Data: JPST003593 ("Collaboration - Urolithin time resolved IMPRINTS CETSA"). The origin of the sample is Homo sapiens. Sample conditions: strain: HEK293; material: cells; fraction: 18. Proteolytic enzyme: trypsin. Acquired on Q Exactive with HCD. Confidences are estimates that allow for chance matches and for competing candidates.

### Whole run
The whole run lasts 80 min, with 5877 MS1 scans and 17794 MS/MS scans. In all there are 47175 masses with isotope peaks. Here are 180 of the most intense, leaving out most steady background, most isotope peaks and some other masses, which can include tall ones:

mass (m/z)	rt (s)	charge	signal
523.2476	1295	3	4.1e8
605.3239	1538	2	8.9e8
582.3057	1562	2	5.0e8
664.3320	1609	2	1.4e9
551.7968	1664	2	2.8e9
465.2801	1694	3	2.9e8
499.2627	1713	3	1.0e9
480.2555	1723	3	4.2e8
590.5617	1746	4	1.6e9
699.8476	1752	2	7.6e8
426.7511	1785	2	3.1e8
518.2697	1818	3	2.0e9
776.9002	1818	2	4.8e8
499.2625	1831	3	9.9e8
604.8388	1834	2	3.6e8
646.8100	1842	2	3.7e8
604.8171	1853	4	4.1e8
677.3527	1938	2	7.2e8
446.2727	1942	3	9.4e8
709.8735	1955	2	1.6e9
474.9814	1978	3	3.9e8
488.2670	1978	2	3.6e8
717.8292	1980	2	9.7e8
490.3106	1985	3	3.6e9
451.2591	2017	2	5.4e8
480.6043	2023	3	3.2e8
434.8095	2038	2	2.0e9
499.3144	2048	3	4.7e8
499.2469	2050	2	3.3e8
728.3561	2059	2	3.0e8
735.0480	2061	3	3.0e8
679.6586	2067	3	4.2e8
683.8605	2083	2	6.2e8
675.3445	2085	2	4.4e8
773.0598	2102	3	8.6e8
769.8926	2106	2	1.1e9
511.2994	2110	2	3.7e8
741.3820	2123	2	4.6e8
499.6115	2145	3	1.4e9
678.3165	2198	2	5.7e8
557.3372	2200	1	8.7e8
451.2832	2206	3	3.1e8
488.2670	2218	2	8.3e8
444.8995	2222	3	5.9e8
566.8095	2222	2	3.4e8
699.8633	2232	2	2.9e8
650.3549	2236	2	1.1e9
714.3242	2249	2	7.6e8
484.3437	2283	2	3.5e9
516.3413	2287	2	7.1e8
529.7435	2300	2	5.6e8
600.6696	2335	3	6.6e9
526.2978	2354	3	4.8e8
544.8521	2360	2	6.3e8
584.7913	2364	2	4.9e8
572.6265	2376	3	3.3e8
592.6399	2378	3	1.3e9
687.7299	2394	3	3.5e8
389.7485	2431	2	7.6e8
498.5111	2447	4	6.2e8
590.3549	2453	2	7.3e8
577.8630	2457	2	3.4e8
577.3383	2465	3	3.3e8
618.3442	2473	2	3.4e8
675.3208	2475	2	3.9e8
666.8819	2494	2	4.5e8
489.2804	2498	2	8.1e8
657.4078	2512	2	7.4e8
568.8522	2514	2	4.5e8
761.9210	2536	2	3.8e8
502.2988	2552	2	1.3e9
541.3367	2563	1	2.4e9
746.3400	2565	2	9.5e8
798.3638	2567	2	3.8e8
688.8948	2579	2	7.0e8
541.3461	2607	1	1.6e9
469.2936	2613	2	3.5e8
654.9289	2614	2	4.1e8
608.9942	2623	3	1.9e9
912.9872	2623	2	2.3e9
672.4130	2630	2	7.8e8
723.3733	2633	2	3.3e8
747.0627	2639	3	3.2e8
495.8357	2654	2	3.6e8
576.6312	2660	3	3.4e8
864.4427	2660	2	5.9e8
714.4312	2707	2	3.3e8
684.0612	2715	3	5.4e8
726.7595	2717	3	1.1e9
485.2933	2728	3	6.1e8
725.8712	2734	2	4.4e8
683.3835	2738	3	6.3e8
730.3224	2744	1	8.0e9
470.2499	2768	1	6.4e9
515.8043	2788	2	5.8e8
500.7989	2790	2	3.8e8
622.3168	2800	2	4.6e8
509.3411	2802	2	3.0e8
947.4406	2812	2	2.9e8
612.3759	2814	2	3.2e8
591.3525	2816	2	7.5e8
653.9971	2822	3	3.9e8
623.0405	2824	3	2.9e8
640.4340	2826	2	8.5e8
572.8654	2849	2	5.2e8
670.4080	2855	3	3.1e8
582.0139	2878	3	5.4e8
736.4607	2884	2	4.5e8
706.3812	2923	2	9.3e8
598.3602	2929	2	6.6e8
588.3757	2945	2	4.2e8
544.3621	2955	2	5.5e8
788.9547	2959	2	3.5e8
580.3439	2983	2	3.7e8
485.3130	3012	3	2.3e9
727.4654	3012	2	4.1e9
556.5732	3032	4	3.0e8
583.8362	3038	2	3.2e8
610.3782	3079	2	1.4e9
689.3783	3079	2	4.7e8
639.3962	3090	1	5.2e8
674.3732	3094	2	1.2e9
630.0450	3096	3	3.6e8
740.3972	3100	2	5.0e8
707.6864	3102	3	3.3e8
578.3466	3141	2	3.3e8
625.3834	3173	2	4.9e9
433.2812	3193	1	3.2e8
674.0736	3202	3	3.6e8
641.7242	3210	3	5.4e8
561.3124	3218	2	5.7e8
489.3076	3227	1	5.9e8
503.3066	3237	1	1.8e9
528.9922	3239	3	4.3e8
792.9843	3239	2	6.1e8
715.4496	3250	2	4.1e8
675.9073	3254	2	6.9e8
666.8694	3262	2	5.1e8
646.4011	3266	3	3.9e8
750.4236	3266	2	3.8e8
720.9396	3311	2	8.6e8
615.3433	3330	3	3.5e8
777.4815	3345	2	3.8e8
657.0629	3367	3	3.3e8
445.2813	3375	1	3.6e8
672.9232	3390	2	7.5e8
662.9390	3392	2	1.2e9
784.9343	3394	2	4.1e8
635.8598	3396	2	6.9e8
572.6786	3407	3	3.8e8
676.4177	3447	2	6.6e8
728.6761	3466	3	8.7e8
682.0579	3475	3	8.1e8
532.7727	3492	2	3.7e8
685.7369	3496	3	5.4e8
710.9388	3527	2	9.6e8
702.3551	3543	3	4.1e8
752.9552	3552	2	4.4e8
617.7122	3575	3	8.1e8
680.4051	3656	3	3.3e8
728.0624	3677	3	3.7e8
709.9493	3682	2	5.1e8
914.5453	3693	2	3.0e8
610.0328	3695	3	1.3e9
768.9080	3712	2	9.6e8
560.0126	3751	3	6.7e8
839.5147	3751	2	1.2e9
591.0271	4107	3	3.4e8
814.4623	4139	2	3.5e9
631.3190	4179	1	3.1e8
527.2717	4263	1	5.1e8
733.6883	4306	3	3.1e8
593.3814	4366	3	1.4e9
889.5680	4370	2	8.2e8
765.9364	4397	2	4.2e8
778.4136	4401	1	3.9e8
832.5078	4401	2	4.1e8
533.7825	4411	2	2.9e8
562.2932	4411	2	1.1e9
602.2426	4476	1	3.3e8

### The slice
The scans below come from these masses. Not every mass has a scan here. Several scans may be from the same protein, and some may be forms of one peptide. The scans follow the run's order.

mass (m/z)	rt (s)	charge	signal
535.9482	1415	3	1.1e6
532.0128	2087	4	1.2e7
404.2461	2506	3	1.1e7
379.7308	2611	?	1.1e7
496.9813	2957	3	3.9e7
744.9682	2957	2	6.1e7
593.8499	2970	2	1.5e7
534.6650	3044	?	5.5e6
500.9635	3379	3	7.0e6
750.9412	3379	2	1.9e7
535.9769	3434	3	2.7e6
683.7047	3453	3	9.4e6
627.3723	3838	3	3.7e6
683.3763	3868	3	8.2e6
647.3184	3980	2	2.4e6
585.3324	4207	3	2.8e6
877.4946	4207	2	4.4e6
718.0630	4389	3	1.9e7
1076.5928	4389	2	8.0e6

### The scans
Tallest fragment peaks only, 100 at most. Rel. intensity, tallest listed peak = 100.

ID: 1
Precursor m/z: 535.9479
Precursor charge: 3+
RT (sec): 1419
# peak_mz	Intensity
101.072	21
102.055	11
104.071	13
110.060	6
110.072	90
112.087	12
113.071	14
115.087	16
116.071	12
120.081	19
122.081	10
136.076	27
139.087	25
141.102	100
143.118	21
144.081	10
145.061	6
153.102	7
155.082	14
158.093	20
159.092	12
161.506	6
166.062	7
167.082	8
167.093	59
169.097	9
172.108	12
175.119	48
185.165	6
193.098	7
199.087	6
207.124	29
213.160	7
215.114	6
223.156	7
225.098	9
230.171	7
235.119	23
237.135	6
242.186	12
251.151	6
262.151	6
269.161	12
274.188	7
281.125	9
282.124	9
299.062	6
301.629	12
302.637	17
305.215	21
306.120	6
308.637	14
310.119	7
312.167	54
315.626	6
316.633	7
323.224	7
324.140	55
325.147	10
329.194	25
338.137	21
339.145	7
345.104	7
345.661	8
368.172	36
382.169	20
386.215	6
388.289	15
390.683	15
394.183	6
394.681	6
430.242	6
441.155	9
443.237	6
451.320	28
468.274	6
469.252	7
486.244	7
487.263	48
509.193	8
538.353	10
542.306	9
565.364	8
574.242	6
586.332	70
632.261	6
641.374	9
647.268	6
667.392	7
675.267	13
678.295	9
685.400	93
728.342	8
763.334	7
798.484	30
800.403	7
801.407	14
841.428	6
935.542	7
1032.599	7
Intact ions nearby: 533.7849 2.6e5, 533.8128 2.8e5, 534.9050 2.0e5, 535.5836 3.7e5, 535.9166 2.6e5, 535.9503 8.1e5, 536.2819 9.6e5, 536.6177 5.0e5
Candidate: unknown

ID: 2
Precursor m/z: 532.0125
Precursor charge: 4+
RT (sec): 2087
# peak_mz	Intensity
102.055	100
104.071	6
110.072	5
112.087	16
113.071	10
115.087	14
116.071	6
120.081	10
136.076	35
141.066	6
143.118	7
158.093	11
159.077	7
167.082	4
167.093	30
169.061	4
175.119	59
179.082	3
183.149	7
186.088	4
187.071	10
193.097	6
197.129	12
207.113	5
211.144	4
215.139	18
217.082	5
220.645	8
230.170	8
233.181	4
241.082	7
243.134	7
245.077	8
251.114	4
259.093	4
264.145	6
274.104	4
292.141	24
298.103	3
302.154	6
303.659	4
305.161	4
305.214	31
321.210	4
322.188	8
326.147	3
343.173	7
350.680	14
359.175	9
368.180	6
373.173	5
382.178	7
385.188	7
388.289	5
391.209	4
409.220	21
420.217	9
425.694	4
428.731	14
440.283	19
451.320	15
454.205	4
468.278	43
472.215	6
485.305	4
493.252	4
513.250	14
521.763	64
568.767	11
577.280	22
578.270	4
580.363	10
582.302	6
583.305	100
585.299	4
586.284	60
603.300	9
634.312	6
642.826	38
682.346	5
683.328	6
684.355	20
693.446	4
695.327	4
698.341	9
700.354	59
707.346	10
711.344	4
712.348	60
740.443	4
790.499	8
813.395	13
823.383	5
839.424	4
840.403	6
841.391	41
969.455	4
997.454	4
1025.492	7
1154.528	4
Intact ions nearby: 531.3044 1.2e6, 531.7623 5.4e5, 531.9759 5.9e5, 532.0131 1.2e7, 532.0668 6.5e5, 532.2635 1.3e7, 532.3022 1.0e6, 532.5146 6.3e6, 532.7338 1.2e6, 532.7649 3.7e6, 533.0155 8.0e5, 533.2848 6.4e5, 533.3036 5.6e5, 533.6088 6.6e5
Candidate: [TMTpro]-YDEELEGERPH[Carbamidomethyl]SFR [good, 90%]
Peaks accounted for: Imm-E 102.06 | Imm-H 110.07 | Imm-R-NH3 112.09 | Imm-F 120.08 | Imm-Y 136.08 | y1-NH3 158.09 | int EG-CO 159.08 | int EG-H2O 169.06 | y1 175.12 | int EG 187.07 | int EL-CO 215.14 | int DE-CO 217.08 | int EE-H2O 241.08 | int EL 243.13 | int DE 245.08 | int EE 259.09 | int PH[Carbamidomethyl]-CO 264.15 | int PH[Carbamidomethyl] 292.14 | y4²⁺ 302.15 | y2-NH3 305.16 | whole tag 305.21 | y2 322.19 | int GER 343.17 | y5²⁺ 350.68 | y3-H2O 391.21 | y3 409.22 | y6-NH3²⁺ 420.22 | y6²⁺ 428.73 | a1 440.28 | b1 468.28 | int EGER 472.22 | y7²⁺ 493.25 | y8-NH3²⁺ 513.25 | y8²⁺ 521.76 | y9-H2O²⁺ 577.28 | b2 583.31 | y9²⁺ 586.28 | y4 603.30 | y10-NH3²⁺ 634.31 | y10²⁺ 642.83 | y5-H2O 682.35 | y5-NH3 683.33 | a3 684.36 | y11-H2O²⁺ 698.34 | y5 700.35 | y11²⁺ 707.35 | b3 712.35 | a4 813.40 | b4-H2O 823.38 | y6-NH3 839.42 | b4 841.39 | y8-NH3 1025.49 | y9-NH3 1154.53

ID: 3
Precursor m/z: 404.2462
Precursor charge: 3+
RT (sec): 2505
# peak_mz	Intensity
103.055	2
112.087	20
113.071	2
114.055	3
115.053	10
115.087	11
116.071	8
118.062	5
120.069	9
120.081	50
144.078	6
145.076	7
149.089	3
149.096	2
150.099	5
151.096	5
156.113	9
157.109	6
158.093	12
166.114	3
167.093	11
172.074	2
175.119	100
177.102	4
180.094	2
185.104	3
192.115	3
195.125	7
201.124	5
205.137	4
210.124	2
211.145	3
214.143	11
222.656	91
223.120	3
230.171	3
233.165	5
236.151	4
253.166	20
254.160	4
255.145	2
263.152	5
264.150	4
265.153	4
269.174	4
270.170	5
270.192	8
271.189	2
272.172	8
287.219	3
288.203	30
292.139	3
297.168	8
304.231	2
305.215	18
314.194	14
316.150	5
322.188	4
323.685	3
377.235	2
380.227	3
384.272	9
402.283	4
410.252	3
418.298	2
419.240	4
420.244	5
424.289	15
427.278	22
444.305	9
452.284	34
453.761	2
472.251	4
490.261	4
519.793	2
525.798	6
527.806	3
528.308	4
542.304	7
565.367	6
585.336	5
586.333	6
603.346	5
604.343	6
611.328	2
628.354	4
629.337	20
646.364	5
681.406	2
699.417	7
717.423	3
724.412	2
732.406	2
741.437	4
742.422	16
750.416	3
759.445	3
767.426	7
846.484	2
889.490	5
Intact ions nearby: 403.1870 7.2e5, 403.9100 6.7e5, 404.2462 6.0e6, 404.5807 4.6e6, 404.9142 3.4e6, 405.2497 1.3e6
Candidate: [TMTpro]-FLSDLRR [good, 95%]
Peaks accounted for: Imm-R-NH3 112.09 | Imm-F 120.08 | y1-H2O 157.11 | y1-NH3 158.09 | y2²⁺ 166.11 | y1 175.12 | int LS 201.12 | y3-NH3²⁺ 214.14 | y3²⁺ 222.66 | int LR 270.19 | whole tag 305.22 | y2-NH3 314.19 | int LSD 316.15 | y5²⁺ 323.69 | y6²⁺ 380.23 | a1 424.29 | y3-NH3 427.28 | y3 444.31 | b1 452.28 | int SDLR 472.25 | y4-NH3 542.30 | b2 565.37 | y5-H2O 628.35 | y5-NH3 629.34 | y5 646.36 | y6-H2O 741.44 | y6-NH3 742.42 | y6 759.45 | b4 767.43

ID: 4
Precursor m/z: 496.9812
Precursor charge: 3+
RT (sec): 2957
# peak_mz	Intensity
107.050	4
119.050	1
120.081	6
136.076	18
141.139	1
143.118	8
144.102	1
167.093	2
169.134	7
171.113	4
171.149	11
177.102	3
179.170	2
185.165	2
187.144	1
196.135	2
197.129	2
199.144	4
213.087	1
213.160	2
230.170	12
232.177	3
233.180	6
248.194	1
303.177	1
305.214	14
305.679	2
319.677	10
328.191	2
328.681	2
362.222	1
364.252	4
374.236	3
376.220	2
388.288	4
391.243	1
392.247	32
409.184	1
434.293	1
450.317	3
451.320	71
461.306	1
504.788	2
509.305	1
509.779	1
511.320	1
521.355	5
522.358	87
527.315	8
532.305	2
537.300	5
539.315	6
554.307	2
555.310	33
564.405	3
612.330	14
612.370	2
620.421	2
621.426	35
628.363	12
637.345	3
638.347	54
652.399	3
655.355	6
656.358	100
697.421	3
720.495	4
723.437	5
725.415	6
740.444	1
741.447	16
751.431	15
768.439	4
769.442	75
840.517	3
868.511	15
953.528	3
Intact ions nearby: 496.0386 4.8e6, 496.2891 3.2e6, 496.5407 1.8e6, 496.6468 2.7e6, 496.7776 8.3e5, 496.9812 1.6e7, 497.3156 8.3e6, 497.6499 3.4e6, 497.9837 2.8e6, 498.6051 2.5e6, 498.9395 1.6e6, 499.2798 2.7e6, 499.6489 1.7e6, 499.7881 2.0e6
Candidate: [TMTpro]-SYTLVVAK[TMTpro] [firm, 99%]
Peaks accounted for: Imm-Y 136.08 | int VA-CO 143.12 | int VA 171.11 | int VV-CO 171.15 | int LV-CO 185.17 | int VV 199.14 | int LV 213.16 | whole tag 305.21 | a1 364.25 | b1 392.25 | y1-NH3 434.29 | y1 451.32 | y2 522.36 | a2 527.32 | b2-H2O 537.30 | b2 555.31 | y3 621.43 | a3 628.36 | b3-H2O 638.35 | b3 656.36 | y4 720.50 | a4 741.45 | b4-H2O 751.43 | b4 769.44 | a5 840.52 | b5 868.51

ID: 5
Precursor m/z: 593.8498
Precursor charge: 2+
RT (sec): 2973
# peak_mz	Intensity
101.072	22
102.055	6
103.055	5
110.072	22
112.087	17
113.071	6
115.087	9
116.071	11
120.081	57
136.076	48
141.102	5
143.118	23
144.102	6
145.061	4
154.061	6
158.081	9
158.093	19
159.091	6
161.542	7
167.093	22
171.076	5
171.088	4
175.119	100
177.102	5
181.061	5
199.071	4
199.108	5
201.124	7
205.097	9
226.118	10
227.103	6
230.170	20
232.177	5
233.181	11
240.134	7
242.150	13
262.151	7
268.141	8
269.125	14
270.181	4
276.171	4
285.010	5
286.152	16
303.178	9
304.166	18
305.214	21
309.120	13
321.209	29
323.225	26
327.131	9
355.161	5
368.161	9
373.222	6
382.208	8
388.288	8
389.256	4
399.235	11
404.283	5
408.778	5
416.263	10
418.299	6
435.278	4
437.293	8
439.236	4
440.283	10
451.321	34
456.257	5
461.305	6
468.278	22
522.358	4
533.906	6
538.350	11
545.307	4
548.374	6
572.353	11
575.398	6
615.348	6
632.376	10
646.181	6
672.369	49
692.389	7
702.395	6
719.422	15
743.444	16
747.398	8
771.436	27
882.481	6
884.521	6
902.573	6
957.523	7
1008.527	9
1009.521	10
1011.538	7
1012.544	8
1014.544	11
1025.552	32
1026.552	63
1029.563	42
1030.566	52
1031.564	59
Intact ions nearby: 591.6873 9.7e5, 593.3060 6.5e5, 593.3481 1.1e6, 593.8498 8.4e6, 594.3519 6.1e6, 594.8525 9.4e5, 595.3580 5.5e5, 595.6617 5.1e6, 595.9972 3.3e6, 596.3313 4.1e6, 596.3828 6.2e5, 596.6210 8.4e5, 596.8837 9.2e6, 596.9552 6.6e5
Candidate: [TMTpro]-YFGVLQR [firm, 98%]
Peaks accounted for: Imm-Q 101.07 | Imm-R-NH3 112.09 | Imm-F 120.08 | Imm-Y 136.08 | y1-NH3 158.09 | y1 175.12 | int GVL 270.18 | y2-NH3 286.15 | y2 303.18 | int FGV 304.17 | whole tag 305.21 | y3-NH3 399.24 | y3 416.26 | a1 440.28 | b1 468.28 | y5 572.35 | b2 615.35 | b3 672.37 | y6-NH3 702.40 | y6 719.42 | a4 743.44 | b4 771.44 | b5 884.52

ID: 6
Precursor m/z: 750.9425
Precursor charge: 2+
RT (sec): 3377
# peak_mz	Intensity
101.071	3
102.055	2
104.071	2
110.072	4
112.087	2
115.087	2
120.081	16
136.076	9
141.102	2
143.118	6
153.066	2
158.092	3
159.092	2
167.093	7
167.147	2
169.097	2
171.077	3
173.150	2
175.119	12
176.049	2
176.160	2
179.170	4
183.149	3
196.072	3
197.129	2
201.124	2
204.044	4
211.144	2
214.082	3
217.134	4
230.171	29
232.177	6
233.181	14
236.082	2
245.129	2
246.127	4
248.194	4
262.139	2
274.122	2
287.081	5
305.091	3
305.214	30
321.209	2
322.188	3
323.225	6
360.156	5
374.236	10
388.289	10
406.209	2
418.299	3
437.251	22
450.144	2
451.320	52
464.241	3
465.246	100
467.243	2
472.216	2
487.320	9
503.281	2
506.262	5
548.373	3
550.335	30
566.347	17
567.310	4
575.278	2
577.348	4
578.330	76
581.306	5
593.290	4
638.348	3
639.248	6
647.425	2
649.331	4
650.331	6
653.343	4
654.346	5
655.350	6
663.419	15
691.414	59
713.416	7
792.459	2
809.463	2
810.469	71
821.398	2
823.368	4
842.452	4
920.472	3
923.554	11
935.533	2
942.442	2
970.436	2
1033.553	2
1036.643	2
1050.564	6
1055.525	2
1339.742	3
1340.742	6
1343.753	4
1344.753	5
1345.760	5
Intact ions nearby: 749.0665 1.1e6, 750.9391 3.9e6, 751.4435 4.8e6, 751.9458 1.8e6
Candidate: [TMTpro]-C[Carbamidomethyl]ILPFDK[TMTpro] [firm, 99%]
Peaks accounted for: Imm-F 120.08 | int LP-CO 183.15 | int LP 211.14 | int PF-CO 217.13 | int PF 245.13 | whole tag 305.21 | int PFD 360.16 | a1 437.25 | y1 451.32 | b1 465.25 | a2 550.34 | y2 566.35 | b2 578.33 | a3 663.42 | b3 691.41 | y3 713.42 | y4-H2O 792.46 | y4 810.47 | y5 923.55 | b5 935.53 | y6 1036.64 | b6 1050.56

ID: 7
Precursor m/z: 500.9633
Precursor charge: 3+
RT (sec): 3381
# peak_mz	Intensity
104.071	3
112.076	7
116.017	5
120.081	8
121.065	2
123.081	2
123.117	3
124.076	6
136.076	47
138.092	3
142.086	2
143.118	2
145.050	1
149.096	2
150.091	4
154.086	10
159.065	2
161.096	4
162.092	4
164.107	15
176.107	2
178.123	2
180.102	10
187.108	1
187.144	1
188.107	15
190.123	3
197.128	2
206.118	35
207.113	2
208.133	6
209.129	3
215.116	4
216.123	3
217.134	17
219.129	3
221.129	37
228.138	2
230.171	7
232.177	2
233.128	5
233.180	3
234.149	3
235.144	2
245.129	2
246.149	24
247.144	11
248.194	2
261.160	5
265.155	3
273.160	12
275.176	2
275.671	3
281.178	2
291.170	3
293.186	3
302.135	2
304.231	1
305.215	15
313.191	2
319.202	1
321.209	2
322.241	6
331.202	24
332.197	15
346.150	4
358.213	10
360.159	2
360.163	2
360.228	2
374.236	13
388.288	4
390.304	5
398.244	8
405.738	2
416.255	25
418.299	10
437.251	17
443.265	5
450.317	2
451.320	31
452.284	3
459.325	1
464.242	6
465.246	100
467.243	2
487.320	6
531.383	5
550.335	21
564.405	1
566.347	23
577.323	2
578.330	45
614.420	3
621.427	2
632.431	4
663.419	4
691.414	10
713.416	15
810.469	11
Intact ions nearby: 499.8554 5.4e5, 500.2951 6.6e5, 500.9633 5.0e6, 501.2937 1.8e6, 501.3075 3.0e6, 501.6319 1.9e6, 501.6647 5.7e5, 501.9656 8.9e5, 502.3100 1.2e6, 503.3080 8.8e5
The same neutral mass as scan 6, in a different charge state and at about the same time. The peaks in common include scan 6's b1, b2, b3, y1, y2, y3 and y4.
Candidate: [TMTpro]-C[Carbamidomethyl]ILPFDK[TMTpro] [firm, 99%]
Peaks accounted for: Imm-F 120.08 | whole tag 305.22 | int LPF 358.21 | int PFD 360.16 | y4²⁺ 405.74 | a1 437.25 | y1 451.32 | b1 465.25 | a2 550.34 | y2 566.35 | b2 578.33 | a3 663.42 | b3 691.41 | y3 713.42 | y4 810.47

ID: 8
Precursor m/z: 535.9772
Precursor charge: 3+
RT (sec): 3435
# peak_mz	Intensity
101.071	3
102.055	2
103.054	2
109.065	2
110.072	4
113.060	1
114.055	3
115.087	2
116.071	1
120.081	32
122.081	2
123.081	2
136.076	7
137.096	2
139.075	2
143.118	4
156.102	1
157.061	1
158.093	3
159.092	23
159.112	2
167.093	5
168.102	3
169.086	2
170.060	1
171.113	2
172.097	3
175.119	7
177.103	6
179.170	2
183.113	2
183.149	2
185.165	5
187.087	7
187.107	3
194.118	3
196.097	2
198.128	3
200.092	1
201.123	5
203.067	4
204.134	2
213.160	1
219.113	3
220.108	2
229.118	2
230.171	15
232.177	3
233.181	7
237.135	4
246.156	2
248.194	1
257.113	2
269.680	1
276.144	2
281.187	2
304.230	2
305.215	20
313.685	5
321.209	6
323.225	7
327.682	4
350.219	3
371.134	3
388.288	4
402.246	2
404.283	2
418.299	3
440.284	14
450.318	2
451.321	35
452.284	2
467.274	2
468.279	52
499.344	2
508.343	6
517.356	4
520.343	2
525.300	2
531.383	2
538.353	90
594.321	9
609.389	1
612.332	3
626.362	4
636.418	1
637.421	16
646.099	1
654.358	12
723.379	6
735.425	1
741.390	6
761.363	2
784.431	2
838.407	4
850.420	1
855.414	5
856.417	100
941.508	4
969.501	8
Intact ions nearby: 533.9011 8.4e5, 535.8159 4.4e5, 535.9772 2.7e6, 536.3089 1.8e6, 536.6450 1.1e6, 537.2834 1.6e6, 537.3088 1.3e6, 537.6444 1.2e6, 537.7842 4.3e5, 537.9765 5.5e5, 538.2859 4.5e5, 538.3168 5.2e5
Candidate: [TMTpro]-YWSDLVSK[TMTpro] [firm, 99%]
Peaks accounted for: Imm-Y 136.08 | Imm-W 159.09 | int VS-CO 159.11 | int LV-CO 185.17 | int VS 187.11 | int DL-CO 201.12 | int SD 203.07 | int LV 213.16 | int DL 229.12 | y2²⁺ 269.68 | whole tag 305.22 | a1 440.28 | y1 451.32 | b1 468.28 | y2-H2O 520.34 | y2 538.35 | a2 626.36 | y3 637.42 | b2 654.36 | b3-H2O 723.38 | b3 741.39 | b4-H2O 838.41 | b4 856.42 | a5 941.51 | b5 969.50

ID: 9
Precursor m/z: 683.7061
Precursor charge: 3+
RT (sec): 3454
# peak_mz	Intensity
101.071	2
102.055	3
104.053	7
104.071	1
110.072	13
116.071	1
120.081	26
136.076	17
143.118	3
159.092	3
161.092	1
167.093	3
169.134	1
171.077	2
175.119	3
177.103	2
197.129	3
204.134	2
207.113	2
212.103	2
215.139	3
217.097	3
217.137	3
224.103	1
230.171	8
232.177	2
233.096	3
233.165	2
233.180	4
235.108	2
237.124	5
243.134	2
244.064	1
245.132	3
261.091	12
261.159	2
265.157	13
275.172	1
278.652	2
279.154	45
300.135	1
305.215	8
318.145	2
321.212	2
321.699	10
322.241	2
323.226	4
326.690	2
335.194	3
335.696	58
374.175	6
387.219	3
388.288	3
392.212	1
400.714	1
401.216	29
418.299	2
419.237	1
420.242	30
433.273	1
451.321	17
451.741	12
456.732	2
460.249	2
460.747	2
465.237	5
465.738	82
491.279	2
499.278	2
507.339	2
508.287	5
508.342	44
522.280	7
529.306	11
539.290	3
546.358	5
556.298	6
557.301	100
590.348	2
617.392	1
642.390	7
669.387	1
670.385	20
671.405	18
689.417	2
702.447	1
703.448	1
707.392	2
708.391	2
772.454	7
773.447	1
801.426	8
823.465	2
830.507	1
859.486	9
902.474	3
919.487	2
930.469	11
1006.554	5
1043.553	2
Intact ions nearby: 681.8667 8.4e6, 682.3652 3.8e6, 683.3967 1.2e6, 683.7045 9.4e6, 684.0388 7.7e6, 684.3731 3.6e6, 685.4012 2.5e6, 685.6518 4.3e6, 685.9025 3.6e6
Candidate: [TMTpro]-DHIMEIFSTYGK[TMTpro] [firm, 99%]
Peaks accounted for: Imm-E 102.06 | Imm-M 104.05 | Imm-H 110.07 | Imm-F 120.08 | Imm-Y 136.08 | int FS-CO 207.11 | int EI-CO 215.14 | int FS-H2O 217.10 | int IM-CO 217.14 | int ME-CO 233.10 | int IF-CO 233.17 | int FS 235.11 | int EI 243.13 | int IM 245.13 | int ME 261.09 | int IF 261.16 | b2²⁺ 279.15 | whole tag 305.22 | b3-H2O²⁺ 326.69 | b3²⁺ 335.70 | int IME 374.18 | b4-H2O²⁺ 392.21 | b4²⁺ 401.22 | b1 420.24 | y1 451.32 | b5-H2O²⁺ 456.73 | b5²⁺ 465.74 | y2 508.34 | b6²⁺ 522.28 | a2 529.31 | b2-H2O 539.29 | b2 557.30 | a3 642.39 | b3 670.39 | y3 671.41 | y4 772.45 | b4 801.43 | y5 859.49 | a5 902.47 | b5 930.47 | y6 1006.55 | b6 1043.55

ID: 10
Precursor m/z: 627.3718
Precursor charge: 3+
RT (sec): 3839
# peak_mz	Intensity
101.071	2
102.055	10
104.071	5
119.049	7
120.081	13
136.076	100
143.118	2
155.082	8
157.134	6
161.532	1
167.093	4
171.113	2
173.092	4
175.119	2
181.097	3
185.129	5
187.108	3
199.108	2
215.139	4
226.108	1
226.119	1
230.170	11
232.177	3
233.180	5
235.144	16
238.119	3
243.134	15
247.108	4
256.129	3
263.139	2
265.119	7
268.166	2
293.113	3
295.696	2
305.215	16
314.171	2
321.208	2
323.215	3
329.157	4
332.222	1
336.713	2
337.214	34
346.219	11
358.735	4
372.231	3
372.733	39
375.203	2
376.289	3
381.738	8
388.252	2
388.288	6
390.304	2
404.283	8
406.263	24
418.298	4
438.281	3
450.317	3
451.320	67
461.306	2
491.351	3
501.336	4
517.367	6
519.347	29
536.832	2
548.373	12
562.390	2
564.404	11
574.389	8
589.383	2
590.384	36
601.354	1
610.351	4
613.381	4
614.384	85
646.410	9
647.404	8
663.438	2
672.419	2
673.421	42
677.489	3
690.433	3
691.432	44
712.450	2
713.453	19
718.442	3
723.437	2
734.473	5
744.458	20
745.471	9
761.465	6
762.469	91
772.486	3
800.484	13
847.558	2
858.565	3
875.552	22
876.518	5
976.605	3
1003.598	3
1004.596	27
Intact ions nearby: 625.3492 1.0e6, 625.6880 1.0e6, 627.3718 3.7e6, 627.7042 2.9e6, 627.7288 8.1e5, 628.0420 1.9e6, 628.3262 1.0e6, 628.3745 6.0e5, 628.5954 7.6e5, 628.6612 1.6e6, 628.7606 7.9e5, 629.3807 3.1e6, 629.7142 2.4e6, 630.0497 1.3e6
Candidate: [TMTpro]-TIATALEYVYK[TMTpro] [firm, 99%]
Peaks accounted for: Imm-E 102.06 | Imm-Y 136.08 | int AT-H2O 155.08 | int IA-CO 157.13 | int AT 173.09 | int IA 185.13 | int LE-CO 215.14 | int YV-CO 235.14 | int LE 243.13 | int YV 263.14 | int EY-CO 265.12 | int EY 293.11 | whole tag 305.22 | int ALE 314.17 | b1 406.26 | y1 451.32 | a2 491.35 | b2-H2O 501.34 | b2 519.35 | a3 562.39 | b3 590.38 | y2 614.38 | a4 663.44 | b4-H2O 673.42 | b4 691.43 | y3 713.45 | a5 734.47 | b5-H2O 744.46 | b5 762.47 | a6 847.56 | b6 875.55 | y4 876.52 | a7 976.61 | b7 1004.60

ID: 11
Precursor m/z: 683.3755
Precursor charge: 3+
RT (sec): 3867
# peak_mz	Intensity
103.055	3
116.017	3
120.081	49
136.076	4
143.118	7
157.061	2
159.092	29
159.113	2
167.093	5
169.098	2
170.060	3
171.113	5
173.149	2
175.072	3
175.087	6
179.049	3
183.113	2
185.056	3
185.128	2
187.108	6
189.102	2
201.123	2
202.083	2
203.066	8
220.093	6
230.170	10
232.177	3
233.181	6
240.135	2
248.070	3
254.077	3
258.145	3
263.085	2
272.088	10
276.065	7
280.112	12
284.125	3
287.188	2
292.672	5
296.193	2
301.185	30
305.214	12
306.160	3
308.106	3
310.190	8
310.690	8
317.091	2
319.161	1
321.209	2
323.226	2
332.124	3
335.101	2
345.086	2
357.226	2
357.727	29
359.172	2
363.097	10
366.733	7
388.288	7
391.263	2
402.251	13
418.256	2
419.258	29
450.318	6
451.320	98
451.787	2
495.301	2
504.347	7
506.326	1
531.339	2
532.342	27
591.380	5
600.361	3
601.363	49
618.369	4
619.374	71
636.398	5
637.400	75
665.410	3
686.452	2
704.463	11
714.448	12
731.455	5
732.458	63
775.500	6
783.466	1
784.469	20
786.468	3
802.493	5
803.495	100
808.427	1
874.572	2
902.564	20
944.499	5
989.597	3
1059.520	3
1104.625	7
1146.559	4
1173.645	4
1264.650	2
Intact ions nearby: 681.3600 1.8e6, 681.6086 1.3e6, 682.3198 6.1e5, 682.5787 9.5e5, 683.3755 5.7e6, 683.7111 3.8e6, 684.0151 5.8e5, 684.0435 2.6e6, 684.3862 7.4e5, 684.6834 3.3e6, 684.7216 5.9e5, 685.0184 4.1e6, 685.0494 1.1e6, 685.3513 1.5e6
Candidate: [TMTpro]-NLSLAVSDC[Carbamidomethyl]FWK[TMTpro] [firm, 99%]
Peaks accounted for: Imm-F 120.08 | int AV-CO 143.12 | Imm-W 159.09 | int VS-CO 159.11 | int VS-H2O 169.10 | int AV 171.11 | int SD-CO 175.07 | int LS-H2O 183.11 | int SD-H2O 185.06 | int LA 185.13 | int VS 187.11 | int LS 201.12 | int SD 203.07 | int AVS-H2O 240.14 | int DC[Carbamidomethyl]-CO 248.07 | int AVS 258.15 | int DC[Carbamidomethyl] 276.07 | int C[Carbamidomethyl]F-CO 280.11 | whole tag 305.21 | int C[Carbamidomethyl]F 308.11 | y2-NH3²⁺ 310.69 | int SDC[Carbamidomethyl]-H2O 345.09 | int SDC[Carbamidomethyl] 363.10 | a1 391.26 | b1 419.26 | y1 451.32 | a2 504.35 | b2 532.34 | a3 591.38 | b3-H2O 601.36 | b3 619.37 | y2 637.40 | a4 704.46 | b4-H2O 714.45 | b4 732.46 | a5 775.50 | y3 784.47 | b5-NH3 786.47 | b5 803.50 | a6 874.57 | b6 902.56 | y4 944.50 | b7 989.60 | y5 1059.52 | b8 1104.63 | y6 1146.56 | b9 1264.65

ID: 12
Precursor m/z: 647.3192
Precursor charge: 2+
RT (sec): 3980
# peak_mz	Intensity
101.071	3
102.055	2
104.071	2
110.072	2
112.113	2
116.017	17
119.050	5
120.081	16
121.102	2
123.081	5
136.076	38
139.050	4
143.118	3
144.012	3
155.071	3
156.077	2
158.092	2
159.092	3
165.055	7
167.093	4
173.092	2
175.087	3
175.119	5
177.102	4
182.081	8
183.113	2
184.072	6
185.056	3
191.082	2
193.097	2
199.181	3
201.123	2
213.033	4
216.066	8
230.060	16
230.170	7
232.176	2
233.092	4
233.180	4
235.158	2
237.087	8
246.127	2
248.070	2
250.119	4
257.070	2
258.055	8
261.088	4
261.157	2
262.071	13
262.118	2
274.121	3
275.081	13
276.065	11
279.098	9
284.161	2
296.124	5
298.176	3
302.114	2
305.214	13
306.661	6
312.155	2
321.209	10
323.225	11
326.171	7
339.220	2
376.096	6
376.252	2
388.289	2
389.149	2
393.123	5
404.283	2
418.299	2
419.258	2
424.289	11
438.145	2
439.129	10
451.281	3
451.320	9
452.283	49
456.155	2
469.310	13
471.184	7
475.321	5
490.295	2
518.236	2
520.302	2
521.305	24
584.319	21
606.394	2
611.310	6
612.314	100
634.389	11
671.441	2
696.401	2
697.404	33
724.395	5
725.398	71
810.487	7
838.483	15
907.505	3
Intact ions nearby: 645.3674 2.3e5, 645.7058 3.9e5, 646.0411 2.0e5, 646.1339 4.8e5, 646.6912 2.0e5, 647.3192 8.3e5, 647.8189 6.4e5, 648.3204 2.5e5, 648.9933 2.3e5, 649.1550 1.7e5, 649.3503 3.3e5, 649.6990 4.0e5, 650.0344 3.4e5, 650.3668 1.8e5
Candidate: [TMTpro]-FC[Carbamidomethyl]LIC[Carbamidomethyl]NY [firm, 98%]
Peaks accounted for: Imm-F 120.08 | Imm-Y 136.08 | y1 182.08 | int C[Carbamidomethyl]L-CO 246.13 | int C[Carbamidomethyl]L 274.12 | int C[Carbamidomethyl]N 275.08 | y2-NH3 279.10 | y2 296.12 | whole tag 305.21 | a1 424.29 | y3-H2O 438.15 | y3-NH3 439.13 | b1 452.28 | y3 456.16 | a2 584.32 | b2 612.31 | a3 697.40 | b3 725.40 | a4 810.49 | b4 838.48

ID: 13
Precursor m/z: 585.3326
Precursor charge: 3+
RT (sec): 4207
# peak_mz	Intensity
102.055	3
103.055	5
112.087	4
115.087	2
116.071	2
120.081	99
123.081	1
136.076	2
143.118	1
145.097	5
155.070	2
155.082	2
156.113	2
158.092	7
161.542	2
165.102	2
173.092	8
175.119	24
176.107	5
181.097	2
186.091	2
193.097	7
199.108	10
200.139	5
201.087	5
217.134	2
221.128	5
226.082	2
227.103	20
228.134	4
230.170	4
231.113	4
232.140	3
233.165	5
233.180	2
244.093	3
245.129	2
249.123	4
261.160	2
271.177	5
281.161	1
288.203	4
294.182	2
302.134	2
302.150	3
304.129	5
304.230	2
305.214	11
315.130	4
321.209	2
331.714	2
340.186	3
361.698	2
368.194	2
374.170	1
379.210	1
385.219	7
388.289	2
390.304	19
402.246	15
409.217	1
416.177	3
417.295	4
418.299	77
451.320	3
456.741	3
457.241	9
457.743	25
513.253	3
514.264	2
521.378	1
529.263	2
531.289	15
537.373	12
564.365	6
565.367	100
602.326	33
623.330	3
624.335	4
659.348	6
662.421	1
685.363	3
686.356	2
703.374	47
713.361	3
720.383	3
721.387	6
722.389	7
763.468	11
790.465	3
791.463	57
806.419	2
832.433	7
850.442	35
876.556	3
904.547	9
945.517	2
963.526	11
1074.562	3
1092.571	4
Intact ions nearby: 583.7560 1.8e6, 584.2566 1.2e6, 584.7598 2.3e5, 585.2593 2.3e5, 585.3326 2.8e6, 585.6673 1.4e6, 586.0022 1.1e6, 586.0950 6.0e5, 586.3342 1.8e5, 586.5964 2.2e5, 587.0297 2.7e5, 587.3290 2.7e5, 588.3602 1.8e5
Candidate: [TMTpro]-LFPELFTAENLR [firm, 99%]
Peaks accounted for: Imm-E 102.06 | Imm-R-NH3 112.09 | Imm-F 120.08 | int TA-CO 145.10 | int TA-H2O 155.08 | y1-NH3 158.09 | int TA 173.09 | y1 175.12 | int PE-CO 199.11 | int NL-CO 200.14 | int AE 201.09 | int FP-CO 217.13 | int FT-CO 221.13 | int EN-H2O 226.08 | int PE 227.10 | int NL 228.13 | int FT-H2O 231.11 | int LF-CO 233.17 | int EN 244.09 | int FP 245.13 | int FT 249.12 | int LF 261.16 | y2-NH3 271.18 | y2 288.20 | int TAE 302.13 | whole tag 305.21 | int AEN 315.13 | int PEL 340.19 | int FPE 374.17 | y3-NH3 385.22 | a1 390.30 | y3 402.25 | int TAEN 416.18 | b1 418.30 | y4-NH3 514.26 | y4 531.29 | a2 537.37 | b2 565.37 | y5 602.33 | b3 662.42 | y6-H2O 685.36 | y6 703.37 | a4 763.47 | b4 791.46 | y7-H2O 832.43 | y7 850.44 | a5 876.56 | b5 904.55 | y8-H2O 945.52 | y8 963.53 | y9-H2O 1074.56 | y9 1092.57

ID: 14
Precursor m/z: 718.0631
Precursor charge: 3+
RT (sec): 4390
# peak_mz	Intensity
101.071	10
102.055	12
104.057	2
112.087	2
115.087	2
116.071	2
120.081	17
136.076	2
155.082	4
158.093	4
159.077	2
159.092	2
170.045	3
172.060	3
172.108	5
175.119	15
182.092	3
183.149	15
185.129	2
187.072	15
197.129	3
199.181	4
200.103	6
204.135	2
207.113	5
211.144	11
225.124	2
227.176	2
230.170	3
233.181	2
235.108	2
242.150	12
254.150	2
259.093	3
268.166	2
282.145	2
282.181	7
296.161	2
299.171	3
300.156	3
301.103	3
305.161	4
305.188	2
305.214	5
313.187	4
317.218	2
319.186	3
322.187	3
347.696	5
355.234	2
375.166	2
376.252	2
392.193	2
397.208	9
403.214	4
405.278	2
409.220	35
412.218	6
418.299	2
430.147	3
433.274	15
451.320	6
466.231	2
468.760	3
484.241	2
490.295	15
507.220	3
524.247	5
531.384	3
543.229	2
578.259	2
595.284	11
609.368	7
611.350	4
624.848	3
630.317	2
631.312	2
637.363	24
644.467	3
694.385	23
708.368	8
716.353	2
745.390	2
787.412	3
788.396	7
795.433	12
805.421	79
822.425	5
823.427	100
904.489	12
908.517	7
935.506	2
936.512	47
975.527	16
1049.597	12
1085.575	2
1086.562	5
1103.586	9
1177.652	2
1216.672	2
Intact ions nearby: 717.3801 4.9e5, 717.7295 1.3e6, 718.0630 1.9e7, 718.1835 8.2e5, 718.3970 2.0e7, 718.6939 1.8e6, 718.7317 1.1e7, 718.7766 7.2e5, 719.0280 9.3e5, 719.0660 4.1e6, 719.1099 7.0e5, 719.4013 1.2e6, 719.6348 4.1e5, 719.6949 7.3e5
Candidate: [TMTpro]-QGFGELLQAVPLADSFR [firm, 99%]
Peaks accounted for: Imm-Q 101.07 | Imm-E 102.06 | Imm-R-NH3 112.09 | Imm-F 120.08 | y1-NH3 158.09 | int GE-CO 159.08 | int QA-CO 172.11 | y1 175.12 | int PL-CO 183.15 | int LA 185.13 | int GE 187.07 | int VP 197.13 | int LL-CO 199.18 | int QA 200.10 | int SF-CO 207.11 | int PL 211.14 | int LL 227.18 | int SF 235.11 | int LQ 242.15 | int AVP 268.17 | int GEL-H2O 282.15 | int PLA 282.18 | int QAV 299.17 | int GEL 300.16 | y2-NH3 305.16 | whole tag 305.21 | int LQA 313.19 | y2 322.19 | int LLQ 355.23 | y3-NH3 392.19 | int PLAD 397.21 | y7²⁺ 403.21 | a1 405.28 | y3 409.22 | b1 433.27 | int PLADS 484.24 | b2 490.30 | y4-NH3 507.22 | y4 524.25 | y5-NH3 578.26 | y5 595.28 | a3 609.37 | int PLADSF 631.31 | b3 637.36 | b4 694.39 | y6 708.37 | y7-H2O 787.41 | y7-NH3 788.40 | a5 795.43 | y7 805.42 | b5 823.43 | y8 904.49 | a6 908.52 | b6 936.51 | y9 975.53 | b7 1049.60 | y10-H2O 1085.58 | y10-NH3 1086.56 | y10 1103.59 | b8 1177.65 | y11 1216.67

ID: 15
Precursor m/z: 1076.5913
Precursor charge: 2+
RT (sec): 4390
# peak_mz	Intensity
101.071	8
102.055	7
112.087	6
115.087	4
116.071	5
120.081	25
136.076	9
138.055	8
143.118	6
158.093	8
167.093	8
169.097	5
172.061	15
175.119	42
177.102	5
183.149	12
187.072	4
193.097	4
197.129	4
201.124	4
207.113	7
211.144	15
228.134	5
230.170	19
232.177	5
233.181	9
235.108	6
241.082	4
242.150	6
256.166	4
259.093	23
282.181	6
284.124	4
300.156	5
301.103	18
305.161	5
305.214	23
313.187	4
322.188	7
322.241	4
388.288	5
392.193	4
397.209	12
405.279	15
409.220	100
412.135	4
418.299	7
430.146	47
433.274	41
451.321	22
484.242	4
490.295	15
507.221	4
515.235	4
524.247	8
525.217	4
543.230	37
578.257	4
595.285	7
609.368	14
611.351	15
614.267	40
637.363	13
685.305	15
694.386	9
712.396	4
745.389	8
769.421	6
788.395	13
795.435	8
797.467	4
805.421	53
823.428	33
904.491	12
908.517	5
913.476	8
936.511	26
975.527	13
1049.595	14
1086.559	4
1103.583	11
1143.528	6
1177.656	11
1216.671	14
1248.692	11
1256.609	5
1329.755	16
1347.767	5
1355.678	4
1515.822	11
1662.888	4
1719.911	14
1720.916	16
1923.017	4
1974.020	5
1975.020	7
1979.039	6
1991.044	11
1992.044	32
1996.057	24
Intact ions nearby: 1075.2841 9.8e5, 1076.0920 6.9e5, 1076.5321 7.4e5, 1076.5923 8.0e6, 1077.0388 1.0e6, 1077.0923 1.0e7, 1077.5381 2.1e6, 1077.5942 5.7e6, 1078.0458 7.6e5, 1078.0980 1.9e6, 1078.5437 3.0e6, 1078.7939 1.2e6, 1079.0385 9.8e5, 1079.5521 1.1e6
The same neutral mass as scan 14, in a different charge state and at about the same time. The peaks in common include that scan's y3, y4, y5, y7, y8, y9, y10 and y11.
Candidate: [TMTpro]-QGFGELLQAVPLADSFR [firm, 99%]
Peaks accounted for: Imm-Q 101.07 | Imm-E 102.06 | Imm-R-NH3 112.09 | Imm-F 120.08 | y1-NH3 158.09 | y1 175.12 | int PL-CO 183.15 | int GE 187.07 | int VP 197.13 | int SF-CO 207.11 | int PL 211.14 | int SF 235.11 | int LQ 242.15 | int PLA 282.18 | int GEL 300.16 | y2-NH3 305.16 | whole tag 305.21 | int LQA 313.19 | y2 322.19 | y3-NH3 392.19 | int PLAD 397.21 | a1 405.28 | y3 409.22 | b1 433.27 | int PLADS 484.24 | b2 490.30 | y4-NH3 507.22 | y4 524.25 | y5-NH3 578.26 | y5 595.29 | a3 609.37 | b3 637.36 | b4 694.39 | y7-NH3 788.40 | a5 795.44 | y7 805.42 | b5 823.43 | y8 904.49 | a6 908.52 | b6 936.51 | y9 975.53 | b7 1049.60 | y10-NH3 1086.56 | y10 1103.58 | b8 1177.66 | y11 1216.67 | b9 1248.69 | y12 1329.76 | b10 1347.77 | y14 1515.82 | y15 1662.89 | y16 1719.91 | y16 isotope 1720.92

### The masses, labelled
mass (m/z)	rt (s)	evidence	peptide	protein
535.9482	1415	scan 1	unlabelled	-
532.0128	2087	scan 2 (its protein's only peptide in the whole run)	[TMTpro]-YDEELEGERPH[Carbamidomethyl]SFR	SART1 (rests on one peptide)
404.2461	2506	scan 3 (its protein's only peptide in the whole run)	[TMTpro]-FLSDLRR	SEC24C (or a close relative) (rests on one peptide)
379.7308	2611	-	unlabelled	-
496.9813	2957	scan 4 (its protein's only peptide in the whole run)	[TMTpro]-SYTLVVAK[TMTpro]	EPB41L2 (rests on one peptide)
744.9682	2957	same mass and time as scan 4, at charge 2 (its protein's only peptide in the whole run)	[TMTpro]-SYTLVVAK[TMTpro]	EPB41L2 (rests on one peptide)
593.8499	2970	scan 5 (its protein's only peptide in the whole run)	[TMTpro]-YFGVLQR	NRM (rests on one peptide)
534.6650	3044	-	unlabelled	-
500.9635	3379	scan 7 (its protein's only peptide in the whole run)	[TMTpro]-C[Carbamidomethyl]ILPFDK[TMTpro]	SLIRP (rests on one peptide)
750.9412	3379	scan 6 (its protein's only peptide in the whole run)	[TMTpro]-C[Carbamidomethyl]ILPFDK[TMTpro]	SLIRP (rests on one peptide)
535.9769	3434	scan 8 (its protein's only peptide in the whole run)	[TMTpro]-YWSDLVSK[TMTpro]	TEX2 (rests on one peptide)
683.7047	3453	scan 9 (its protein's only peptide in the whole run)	[TMTpro]-DHIMEIFSTYGK[TMTpro]	RNPS1 (rests on one peptide)
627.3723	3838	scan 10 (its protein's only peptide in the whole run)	[TMTpro]-TIATALEYVYK[TMTpro]	BLOC1S1 (rests on one peptide)
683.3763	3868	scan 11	[TMTpro]-NLSLAVSDC[Carbamidomethyl]FWK[TMTpro]	OPA1
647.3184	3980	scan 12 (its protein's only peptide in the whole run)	[TMTpro]-FC[Carbamidomethyl]LIC[Carbamidomethyl]NY	RFC4 (or a close relative) (rests on one peptide)
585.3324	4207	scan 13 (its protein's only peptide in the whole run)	[TMTpro]-LFPELFTAENLR	BEND3 (rests on one peptide)
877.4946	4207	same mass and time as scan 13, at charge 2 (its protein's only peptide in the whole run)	[TMTpro]-LFPELFTAENLR	BEND3 (rests on one peptide)
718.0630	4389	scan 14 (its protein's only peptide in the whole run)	[TMTpro]-QGFGELLQAVPLADSFR	APEX1 (rests on one peptide)
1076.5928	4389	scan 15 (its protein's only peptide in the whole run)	[TMTpro]-QGFGELLQAVPLADSFR	APEX1 (rests on one peptide)